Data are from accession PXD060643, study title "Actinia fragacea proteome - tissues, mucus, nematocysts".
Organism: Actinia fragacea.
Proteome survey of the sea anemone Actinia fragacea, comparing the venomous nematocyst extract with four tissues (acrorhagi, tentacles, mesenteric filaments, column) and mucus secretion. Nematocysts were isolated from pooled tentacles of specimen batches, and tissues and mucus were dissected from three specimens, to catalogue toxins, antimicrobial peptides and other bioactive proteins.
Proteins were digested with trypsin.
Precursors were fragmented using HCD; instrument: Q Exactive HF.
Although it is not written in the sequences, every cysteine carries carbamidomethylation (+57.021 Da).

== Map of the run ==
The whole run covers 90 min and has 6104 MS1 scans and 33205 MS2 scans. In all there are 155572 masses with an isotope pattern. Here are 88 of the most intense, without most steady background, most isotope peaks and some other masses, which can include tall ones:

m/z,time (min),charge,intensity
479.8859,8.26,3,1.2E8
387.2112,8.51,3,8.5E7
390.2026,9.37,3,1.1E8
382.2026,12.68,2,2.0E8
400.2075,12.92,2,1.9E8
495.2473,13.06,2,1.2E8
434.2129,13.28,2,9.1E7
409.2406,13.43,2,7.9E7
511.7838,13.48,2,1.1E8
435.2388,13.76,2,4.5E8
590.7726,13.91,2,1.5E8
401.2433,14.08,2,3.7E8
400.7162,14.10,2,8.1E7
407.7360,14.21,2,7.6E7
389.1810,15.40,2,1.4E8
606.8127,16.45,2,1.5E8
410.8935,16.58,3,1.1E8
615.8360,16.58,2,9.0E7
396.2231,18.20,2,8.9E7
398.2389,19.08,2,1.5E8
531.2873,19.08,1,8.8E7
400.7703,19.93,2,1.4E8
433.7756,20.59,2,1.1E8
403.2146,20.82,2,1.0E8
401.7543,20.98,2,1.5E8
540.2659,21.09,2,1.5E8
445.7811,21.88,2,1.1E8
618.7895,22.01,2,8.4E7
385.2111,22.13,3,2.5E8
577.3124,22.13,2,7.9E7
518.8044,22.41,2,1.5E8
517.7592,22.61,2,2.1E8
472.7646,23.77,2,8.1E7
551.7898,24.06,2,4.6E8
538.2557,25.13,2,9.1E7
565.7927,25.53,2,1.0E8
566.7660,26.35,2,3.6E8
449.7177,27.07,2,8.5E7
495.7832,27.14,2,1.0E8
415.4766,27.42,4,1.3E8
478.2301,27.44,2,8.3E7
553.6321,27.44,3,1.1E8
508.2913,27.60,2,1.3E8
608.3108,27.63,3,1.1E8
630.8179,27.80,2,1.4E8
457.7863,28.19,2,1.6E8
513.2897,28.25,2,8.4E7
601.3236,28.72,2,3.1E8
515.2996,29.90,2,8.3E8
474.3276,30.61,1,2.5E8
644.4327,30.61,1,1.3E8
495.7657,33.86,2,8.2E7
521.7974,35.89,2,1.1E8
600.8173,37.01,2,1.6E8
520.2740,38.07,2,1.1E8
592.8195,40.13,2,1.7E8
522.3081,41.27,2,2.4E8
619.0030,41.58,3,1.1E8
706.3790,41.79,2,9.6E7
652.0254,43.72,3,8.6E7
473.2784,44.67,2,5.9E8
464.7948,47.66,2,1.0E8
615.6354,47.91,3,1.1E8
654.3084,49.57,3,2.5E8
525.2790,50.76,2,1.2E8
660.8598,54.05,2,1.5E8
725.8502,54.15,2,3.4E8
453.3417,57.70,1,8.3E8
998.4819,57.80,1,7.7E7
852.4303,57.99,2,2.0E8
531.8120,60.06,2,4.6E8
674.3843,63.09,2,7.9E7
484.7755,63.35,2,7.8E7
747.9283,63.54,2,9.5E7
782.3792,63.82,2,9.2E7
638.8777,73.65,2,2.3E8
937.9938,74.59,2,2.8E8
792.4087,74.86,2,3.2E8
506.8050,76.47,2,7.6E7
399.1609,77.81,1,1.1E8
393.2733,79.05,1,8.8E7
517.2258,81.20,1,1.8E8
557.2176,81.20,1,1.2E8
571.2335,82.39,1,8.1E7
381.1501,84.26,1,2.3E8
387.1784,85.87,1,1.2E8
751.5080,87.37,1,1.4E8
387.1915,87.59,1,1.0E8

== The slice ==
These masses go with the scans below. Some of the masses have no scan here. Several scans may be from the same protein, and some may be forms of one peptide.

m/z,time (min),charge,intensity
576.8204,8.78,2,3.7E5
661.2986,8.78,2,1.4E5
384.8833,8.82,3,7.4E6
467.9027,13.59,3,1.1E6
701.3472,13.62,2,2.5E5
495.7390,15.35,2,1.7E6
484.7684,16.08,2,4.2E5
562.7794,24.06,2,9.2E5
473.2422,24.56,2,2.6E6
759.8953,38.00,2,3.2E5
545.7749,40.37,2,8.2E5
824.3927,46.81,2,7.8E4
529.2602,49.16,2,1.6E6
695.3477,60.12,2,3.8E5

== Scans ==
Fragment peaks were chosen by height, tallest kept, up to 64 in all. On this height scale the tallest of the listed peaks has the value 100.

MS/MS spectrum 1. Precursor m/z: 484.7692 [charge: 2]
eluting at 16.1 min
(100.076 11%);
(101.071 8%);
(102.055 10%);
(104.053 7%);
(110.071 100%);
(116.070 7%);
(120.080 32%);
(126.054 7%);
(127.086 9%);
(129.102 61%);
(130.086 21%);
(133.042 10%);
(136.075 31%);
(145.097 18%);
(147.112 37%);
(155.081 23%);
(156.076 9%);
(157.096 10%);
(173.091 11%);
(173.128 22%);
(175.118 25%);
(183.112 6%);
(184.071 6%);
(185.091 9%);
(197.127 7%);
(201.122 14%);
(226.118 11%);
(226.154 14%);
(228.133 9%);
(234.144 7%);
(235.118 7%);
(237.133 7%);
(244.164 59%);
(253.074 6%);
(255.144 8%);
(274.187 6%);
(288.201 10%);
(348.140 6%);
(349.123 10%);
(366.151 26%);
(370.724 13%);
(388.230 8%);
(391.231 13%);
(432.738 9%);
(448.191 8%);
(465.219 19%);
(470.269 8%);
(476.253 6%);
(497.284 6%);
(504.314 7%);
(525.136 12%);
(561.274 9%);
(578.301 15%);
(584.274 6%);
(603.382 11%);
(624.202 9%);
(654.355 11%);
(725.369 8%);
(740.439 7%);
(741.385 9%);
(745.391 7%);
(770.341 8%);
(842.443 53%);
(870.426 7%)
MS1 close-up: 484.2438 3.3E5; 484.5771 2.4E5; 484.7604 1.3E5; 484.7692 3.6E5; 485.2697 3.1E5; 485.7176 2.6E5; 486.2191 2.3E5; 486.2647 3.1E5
First choice: NNHVIFPK
ID confidence: confident
Protein: Uncharacterized protein LOC116303545 (LOC116303545, A0A6P8IPJ7, Actinia tenebrosa)
Fragment ions:
Imm-H	110.071
Imm-F	120.080
y1-H2O	129.102
y1-NH3	130.086
y1	147.112
y2-H2O	226.154
internal HV	237.133
y2	244.164
b3-H2O	348.140
b3-NH3	349.123
b3	366.151
y6 2+	370.724
y3	391.231
b4-NH3	448.191
b4	465.219
parent-NH3 2+	476.253
internal HVIF	497.284
y4	504.314
b5-NH3	561.274
b5	578.301
y5	603.382
b6	725.369
y6	740.439

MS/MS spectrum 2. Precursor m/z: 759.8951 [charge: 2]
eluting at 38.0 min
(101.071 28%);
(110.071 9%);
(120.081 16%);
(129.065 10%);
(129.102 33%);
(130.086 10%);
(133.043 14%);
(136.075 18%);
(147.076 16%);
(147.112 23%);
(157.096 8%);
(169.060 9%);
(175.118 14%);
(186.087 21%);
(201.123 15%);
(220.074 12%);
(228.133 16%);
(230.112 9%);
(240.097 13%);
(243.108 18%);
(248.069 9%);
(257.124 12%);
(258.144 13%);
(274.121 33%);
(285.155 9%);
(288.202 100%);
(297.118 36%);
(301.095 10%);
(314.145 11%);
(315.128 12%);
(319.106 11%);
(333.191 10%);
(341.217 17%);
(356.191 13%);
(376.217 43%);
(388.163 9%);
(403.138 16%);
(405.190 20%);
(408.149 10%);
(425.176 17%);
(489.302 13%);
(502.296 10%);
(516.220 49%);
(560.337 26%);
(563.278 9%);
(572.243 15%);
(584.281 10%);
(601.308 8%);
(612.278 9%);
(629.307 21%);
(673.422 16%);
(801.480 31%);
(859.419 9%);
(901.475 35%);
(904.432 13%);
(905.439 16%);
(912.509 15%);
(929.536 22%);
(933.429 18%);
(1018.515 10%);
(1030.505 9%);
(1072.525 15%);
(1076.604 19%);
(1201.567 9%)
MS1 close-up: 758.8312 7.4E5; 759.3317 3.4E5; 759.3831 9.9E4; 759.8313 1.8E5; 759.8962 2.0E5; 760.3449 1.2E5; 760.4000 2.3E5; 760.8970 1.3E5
First choice: EGQQFQGAIAITQK
ID confidence: confident
Protein: Nuclear transport factor 2 (LOC116304746, A0A6P8IWP2, Actinia tenebrosa)
Fragment ions:
Imm-Q	101.071
Imm-F	120.081
y1-H2O	129.102
y1-NH3	130.086
y1	147.112
b2-H2O	169.060
internal QGA	257.124
y2-NH3	258.144
b3-H2O	297.118
internal GQQ	314.145
b3	315.128
y3	376.217
b4-H2O	425.176
y4	489.302
y5	560.337
b5-H2O	572.243
y6	673.422
y8	801.480
y9-NH3	912.509
y9	929.536
y10	1076.604

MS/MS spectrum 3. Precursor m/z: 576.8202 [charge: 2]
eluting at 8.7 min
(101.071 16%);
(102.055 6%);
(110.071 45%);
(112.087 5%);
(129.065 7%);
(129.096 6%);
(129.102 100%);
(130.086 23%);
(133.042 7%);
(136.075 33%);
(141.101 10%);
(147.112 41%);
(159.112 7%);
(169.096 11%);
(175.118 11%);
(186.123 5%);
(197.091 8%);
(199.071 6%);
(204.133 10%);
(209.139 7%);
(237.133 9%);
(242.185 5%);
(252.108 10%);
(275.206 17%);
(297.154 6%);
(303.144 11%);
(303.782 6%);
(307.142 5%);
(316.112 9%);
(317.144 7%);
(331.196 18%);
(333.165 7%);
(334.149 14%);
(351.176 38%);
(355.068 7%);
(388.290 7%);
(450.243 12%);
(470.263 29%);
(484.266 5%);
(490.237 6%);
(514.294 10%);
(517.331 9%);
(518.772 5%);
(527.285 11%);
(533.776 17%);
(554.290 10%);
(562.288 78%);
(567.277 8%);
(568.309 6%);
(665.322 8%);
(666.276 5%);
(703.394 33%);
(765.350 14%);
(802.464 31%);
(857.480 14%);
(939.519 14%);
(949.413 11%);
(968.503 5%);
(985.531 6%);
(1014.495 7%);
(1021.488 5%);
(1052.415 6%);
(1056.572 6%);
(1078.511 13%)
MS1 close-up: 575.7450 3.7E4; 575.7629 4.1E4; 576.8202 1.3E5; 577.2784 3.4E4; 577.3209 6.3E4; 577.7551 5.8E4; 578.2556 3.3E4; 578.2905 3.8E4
First choice: VNHVADELKK
ID confidence: confident
Protein: Cytosolic non-specific dipeptidase-like isoform X1 (LOC116307316, A0A6P8J1E9, Actinia tenebrosa)
Fragment ions:
Imm-E	102.055
Imm-H	110.071
y1-H2O	129.102
y1-NH3	130.086
y1	147.112
a2	186.123
b2-NH3	197.091
internal HV-CO	209.139
internal HV	237.133
internal LK	242.185
internal NH	252.108
y2	275.206
internal ADE	316.112
b3-H2O	333.165
b3-NH3	334.149
b3	351.176
y3	388.290
b4	450.243
y8 2+	470.263
y4	517.331
y9-NH3 2+	518.772
y9 2+	527.285
parent-NH3 2+	568.309
y6	703.394
b7	765.350
y7	802.464
y8	939.519

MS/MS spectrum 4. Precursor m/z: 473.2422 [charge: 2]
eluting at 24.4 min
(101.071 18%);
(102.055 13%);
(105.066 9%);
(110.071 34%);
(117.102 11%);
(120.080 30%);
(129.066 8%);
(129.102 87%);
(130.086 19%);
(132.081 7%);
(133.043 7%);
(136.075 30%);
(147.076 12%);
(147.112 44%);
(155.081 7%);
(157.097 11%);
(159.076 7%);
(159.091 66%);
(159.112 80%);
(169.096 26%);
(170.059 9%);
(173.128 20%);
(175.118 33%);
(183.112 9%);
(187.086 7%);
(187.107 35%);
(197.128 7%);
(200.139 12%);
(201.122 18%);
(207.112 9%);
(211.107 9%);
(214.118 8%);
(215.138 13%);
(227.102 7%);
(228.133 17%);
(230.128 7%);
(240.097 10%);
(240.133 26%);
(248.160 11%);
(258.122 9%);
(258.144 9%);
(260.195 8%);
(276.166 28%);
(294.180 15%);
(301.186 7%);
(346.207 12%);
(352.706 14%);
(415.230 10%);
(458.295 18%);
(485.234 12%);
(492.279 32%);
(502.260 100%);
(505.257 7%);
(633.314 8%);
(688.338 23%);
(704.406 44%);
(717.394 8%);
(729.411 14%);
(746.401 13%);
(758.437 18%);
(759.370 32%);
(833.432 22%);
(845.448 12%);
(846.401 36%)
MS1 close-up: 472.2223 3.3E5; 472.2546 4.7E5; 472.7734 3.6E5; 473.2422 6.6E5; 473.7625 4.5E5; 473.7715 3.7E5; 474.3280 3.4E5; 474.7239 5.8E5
First choice: VSAWPETR
ID confidence: confident
Protein: Cytosolic non-specific dipeptidase-like isoform X1 (LOC116307316, A0A6P8J1E9, Actinia tenebrosa)
Fragment ions:
Imm-E	102.055
Imm-W	159.091
a2	159.112
b2-H2O	169.096
y1	175.118
b2	187.107
b3-H2O	240.133
b3	258.144
y2	276.166
y4-NH3	485.234
y4	502.260
y5	688.338
y6	759.370
y7	846.401

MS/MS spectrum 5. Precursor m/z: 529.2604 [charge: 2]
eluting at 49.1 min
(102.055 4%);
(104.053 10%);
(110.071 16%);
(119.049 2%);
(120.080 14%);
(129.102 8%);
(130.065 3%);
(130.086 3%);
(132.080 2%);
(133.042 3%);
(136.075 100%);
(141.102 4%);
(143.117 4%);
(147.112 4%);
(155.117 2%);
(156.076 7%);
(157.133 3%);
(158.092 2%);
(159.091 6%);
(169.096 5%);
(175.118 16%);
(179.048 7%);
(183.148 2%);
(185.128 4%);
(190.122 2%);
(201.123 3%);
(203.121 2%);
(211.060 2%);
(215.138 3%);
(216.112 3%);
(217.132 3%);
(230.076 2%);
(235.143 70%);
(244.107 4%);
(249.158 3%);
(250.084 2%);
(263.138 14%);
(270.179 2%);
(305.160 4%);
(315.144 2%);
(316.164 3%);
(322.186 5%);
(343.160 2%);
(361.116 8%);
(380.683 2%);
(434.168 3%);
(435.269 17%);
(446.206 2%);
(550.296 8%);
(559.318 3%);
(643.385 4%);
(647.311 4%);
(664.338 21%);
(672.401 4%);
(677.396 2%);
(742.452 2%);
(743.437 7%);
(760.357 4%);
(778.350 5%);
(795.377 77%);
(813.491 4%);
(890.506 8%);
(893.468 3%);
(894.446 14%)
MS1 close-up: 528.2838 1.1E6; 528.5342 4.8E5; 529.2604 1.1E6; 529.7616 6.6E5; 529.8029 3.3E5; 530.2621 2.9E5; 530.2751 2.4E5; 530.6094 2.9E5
First choice: YVMNDIFR
ID confidence: confident
Protein: Nuclear transport factor 2 (LOC116304746, A0A6P8IWP2, Actinia tenebrosa)
Fragment ions:
Imm-M	104.053
Imm-F	120.080
Imm-Y	136.075
y1-NH3	158.092
y1	175.118
internal ND	230.076
a2	235.143
b2	263.138
y2-NH3	305.160
y2	322.186
internal NDI	343.160
internal MND	361.116
y3	435.269
y4	550.296
y5-NH3	647.311
y5	664.338
y6-NH3	778.350
y6	795.377
y7	894.446

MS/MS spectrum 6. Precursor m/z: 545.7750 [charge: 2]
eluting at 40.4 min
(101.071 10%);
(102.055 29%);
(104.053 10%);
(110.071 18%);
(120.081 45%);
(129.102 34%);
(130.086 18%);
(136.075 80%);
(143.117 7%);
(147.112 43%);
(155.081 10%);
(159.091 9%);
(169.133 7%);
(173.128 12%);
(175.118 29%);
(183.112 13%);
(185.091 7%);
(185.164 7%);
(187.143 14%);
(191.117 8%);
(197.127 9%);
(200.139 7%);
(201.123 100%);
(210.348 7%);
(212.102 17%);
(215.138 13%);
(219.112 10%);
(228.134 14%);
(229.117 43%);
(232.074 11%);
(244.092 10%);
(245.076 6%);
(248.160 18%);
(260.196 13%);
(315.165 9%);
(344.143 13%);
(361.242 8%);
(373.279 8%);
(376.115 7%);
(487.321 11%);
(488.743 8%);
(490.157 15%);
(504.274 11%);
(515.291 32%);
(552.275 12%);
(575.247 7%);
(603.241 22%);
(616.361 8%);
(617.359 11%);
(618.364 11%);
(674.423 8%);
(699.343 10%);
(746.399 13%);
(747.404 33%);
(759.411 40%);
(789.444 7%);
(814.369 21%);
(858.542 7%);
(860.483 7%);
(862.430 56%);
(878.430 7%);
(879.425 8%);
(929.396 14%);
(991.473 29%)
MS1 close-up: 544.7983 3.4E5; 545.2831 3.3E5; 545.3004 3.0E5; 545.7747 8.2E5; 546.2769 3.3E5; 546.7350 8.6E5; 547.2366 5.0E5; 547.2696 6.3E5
First choice: VEDMENLIK
ID confidence: confident
Protein: Cilia- and flagella-associated protein 45 (LOC116301464, A0A6P8IHS9, Actinia tenebrosa)
Fragment ions:
Imm-E	102.055
Imm-M	104.053
y1-H2O	129.102
y1-NH3	130.086
y1	147.112
a2	201.123
b2	229.117
y2	260.196
b3	344.143
y3	373.279
internal EDM	376.115
y4	487.321
internal DMEN	490.157
y5	616.361
y6	747.404
y7	862.430
y8	991.473

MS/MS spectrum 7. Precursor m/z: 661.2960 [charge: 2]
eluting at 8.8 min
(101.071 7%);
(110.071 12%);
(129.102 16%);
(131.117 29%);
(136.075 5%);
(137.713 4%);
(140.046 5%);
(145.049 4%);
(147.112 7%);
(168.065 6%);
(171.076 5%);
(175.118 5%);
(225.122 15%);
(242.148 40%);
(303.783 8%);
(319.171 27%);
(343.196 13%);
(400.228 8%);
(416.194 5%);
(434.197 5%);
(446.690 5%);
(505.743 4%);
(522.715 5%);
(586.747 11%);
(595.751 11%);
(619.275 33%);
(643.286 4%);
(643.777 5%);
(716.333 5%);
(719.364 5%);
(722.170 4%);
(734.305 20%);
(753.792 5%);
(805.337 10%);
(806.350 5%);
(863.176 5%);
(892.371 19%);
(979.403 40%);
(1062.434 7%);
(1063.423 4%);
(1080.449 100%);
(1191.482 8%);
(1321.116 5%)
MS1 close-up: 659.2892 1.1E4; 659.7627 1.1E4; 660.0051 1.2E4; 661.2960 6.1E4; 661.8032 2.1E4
First choice: LQTSSADGQDGSR
ID confidence: fairly confident
Protein: MAR-binding filament-like protein 1 (LOC116293354, A0A6P8HLK6, Actinia tenebrosa)
Fragment ions:
Imm-Q	101.071
y1	175.118
b2-NH3	225.122
b2	242.148
y3	319.171
b3	343.196
y4	434.197
y9 2+	446.690
y12-H2O 2+	595.751
y6	619.275
y7	734.305
y8	805.337
y9	892.371
y10	979.403
y11-H2O	1062.434
y11-NH3	1063.423
y11	1080.449
y12-NH3	1191.482

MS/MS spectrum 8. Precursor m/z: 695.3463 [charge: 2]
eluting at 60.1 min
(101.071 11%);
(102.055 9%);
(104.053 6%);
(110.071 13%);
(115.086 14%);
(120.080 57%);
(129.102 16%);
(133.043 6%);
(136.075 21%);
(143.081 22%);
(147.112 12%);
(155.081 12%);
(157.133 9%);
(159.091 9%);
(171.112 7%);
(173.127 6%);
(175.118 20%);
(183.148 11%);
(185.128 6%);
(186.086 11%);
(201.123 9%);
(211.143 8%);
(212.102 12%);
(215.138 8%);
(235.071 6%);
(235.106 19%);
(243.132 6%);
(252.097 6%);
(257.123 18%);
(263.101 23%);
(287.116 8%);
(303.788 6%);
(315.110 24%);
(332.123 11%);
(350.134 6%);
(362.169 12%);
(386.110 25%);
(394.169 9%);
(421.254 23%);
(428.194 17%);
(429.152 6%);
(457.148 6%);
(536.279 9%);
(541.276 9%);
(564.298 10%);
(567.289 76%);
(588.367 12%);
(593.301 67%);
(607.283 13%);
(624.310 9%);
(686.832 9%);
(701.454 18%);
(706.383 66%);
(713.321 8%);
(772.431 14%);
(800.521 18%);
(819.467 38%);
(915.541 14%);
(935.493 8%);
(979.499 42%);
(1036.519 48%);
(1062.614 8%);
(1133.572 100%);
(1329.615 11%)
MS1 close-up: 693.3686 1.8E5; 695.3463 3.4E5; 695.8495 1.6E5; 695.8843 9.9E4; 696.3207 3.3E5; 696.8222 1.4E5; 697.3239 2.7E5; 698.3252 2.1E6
First choice: AANPGCLLGDFVR
ID confidence: confident
Protein: Rab3 GTPase-activating protein catalytic subunit (LOC116302001, A0A6P8IJG9, Actinia tenebrosa)
Fragment ions:
a2	115.086
Imm-F	120.080
Imm-C(cam)	133.043
b2	143.081
internal PG	155.081
internal LG	171.112
y1	175.118
internal AN	186.086
internal NP	212.102
internal DF-CO	235.106
b3	257.123
internal DF	263.101
internal PGC	315.110
internal DFV	362.169
b5-NH3	394.169
y3	421.254
internal PGCL	428.194
internal NPGC	429.152
y4	536.279
internal PGCLL	541.276
y10 2+	567.289
y5	593.301
y11 2+	624.310
parent-NH3 2+	686.832
y6	706.383
y7	819.467
y8	979.499
y9	1036.519
y10	1133.572

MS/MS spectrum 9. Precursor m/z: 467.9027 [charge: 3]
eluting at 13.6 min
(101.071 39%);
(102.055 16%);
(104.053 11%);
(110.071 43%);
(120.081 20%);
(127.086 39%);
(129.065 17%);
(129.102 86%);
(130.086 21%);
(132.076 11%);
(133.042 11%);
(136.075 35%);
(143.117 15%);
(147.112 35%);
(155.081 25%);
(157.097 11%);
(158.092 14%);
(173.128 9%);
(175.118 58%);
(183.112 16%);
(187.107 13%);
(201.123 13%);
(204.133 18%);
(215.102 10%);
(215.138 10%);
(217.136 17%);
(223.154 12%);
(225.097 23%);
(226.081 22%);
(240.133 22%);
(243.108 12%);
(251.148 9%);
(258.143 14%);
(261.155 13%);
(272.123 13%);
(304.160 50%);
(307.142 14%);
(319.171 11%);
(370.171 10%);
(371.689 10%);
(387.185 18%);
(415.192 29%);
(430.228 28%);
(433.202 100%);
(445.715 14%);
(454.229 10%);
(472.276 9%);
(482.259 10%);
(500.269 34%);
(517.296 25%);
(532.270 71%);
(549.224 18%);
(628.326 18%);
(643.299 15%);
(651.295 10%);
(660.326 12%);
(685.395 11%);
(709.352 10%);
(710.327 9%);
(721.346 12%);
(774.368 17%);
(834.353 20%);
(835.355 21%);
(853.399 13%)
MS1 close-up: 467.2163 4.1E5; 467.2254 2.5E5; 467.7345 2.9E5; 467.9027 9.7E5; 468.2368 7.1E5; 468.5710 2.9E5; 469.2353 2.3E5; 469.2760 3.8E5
First choice: KEELQNQVEER
ID confidence: confident
Protein: Cilia- and flagella-associated protein 45 (LOC116301464, A0A6P8IHS9, Actinia tenebrosa)
Fragment ions:
Imm-Q	101.071
Imm-E	102.055
y1-NH3	158.092
y1	175.118
b2-H2O	240.133
b2	258.143
y2	304.160
b6 2+	371.689
b3	387.185
y3-H2O	415.192
y3	433.202
a4	472.276
b4-H2O	482.259
b4	500.269
y4	532.270
b5	628.326
y5-NH3	643.299
y5	660.326
y6	774.368
b7-NH3	853.399

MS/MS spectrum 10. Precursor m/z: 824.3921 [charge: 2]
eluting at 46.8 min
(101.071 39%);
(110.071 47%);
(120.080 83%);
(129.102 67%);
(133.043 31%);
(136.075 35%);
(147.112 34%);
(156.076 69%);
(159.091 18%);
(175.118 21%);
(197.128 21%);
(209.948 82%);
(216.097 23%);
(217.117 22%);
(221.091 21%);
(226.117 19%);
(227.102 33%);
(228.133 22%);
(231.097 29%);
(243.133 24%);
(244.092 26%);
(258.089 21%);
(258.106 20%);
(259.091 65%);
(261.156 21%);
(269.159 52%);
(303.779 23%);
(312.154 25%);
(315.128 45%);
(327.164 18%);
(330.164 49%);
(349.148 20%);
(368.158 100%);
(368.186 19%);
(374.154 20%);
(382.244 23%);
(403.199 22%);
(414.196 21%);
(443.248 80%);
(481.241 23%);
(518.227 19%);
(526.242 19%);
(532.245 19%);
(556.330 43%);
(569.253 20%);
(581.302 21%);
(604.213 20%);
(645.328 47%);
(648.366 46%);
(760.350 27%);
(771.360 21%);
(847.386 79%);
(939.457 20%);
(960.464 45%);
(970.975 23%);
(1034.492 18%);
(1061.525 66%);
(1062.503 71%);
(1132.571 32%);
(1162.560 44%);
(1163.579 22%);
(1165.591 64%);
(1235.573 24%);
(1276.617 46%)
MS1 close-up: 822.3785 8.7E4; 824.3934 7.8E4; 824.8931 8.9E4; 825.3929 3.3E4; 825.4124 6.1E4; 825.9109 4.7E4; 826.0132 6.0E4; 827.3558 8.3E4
First choice: EEINTTLSDLENNR
ID confidence: confident
Protein: Enoyl-CoA delta isomerase 1, mitochondrial (LOC116291457, A0A6P8HPA0, Actinia tenebrosa)
Fragment ions:
y1	175.118
a2	231.097
b2	259.091
y3	403.199
y4	532.245
b5-H2O	569.253
y5	645.328
y6	760.350
y7	847.386
y8	960.464
y9	1061.525
y10	1162.560
y11	1276.617

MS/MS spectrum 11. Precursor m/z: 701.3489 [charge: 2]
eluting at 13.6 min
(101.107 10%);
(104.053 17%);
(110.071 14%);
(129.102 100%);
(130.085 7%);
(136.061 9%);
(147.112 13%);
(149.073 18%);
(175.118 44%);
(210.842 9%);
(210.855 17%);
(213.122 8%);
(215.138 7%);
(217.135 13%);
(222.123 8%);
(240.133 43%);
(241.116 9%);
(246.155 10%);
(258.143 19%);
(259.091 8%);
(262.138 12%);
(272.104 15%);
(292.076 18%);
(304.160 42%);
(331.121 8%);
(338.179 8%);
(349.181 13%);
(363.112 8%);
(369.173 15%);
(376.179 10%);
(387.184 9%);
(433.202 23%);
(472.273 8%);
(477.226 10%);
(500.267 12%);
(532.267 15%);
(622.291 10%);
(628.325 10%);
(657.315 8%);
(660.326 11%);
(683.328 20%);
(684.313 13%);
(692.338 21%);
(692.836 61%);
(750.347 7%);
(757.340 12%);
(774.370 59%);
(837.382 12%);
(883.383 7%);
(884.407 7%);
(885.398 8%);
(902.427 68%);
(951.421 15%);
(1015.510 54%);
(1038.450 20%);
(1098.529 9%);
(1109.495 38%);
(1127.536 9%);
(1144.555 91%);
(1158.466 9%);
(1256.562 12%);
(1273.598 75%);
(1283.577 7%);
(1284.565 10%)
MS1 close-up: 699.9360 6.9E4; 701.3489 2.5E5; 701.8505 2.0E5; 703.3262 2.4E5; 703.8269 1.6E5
Same neutral mass as scan 9, at another charge and at about the same time. The peaks in common include that scan's b4, b5, y1, y2, y3, y4, y5 and y6.
First choice: KEELQNQVEER
ID confidence: confident
Protein: Cilia- and flagella-associated protein 45 (LOC116301464, A0A6P8IHS9, Actinia tenebrosa)
Fragment ions:
a1	101.107
y1	175.118
b2-H2O	240.133
b2-NH3	241.116
b2	258.143
internal EE	259.091
y2	304.160
b3-H2O	369.173
b3	387.184
y3	433.202
a4	472.273
b4	500.267
y4	532.267
b5	628.325
y5	660.326
parent-H2O 2+	692.338
parent-NH3 2+	692.836
y6-NH3	757.340
y6	774.370
y7-H2O	884.407
y7-NH3	885.398
y7	902.427
y8	1015.510
b9	1098.529
y9-NH3	1127.536
y9	1144.555
y10-NH3	1256.562
y10	1273.598

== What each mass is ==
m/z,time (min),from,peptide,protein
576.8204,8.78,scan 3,VNHVADELKK,Cytosolic non-specific dipeptidase-like isoform X1 (A0A6P8J1E9)
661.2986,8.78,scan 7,LQTSSADGQDGSR,MAR-binding filament-like protein 1 (A0A6P8HLK6)
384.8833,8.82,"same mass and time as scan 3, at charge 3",VNHVADELKK,Cytosolic non-specific dipeptidase-like isoform X1 (A0A6P8J1E9)
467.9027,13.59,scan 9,KEELQNQVEER,Cilia- and flagella-associated protein 45 (A0A6P8IHS9)
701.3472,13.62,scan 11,KEELQNQVEER,Cilia- and flagella-associated protein 45 (A0A6P8IHS9)
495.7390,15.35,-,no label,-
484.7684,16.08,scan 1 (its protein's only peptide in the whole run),NNHVIFPK,Uncharacterized protein LOC116303545 (A0A6P8IPJ7) (rests on one peptide)
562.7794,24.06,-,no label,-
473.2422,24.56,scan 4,VSAWPETR,Cytosolic non-specific dipeptidase-like isoform X1 (A0A6P8J1E9)
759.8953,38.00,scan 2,EGQQFQGAIAITQK,Nuclear transport factor 2 (A0A6P8IWP2)
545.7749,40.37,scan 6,VEDMENLIK,Cilia- and flagella-associated protein 45 (A0A6P8IHS9)
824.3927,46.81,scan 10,EEINTTLSDLENNR,"Enoyl-CoA delta isomerase 1, mitochondrial (A0A6P8HPA0)"
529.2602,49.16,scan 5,YVMNDIFR,Nuclear transport factor 2 (A0A6P8IWP2)
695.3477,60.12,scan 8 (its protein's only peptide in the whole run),AANPGCLLGDFVR,Rab3 GTPase-activating protein catalytic subunit (A0A6P8IJG9) (rests on one peptide)

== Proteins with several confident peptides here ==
- Scans 2 and 5: 2 peptides of Nuclear transport factor 2 (LOC116304746, A0A6P8IWP2, Actinia tenebrosa). These scans cover residues 40-53 and 114-121 of its 127 residues.
- Scans 3 and 4: 2 peptides of Cytosolic non-specific dipeptidase-like isoform X1 (LOC116307316, A0A6P8J1E9, Actinia tenebrosa). These scans cover residues 33-40 and 47-56 of its 475 residues.
- Scans 6, 9 and 11: 2 peptides of Cilia- and flagella-associated protein 45 (LOC116301464, A0A6P8IHS9, Actinia tenebrosa). These scans cover residues 135-145 and 295-303 of its 553 residues.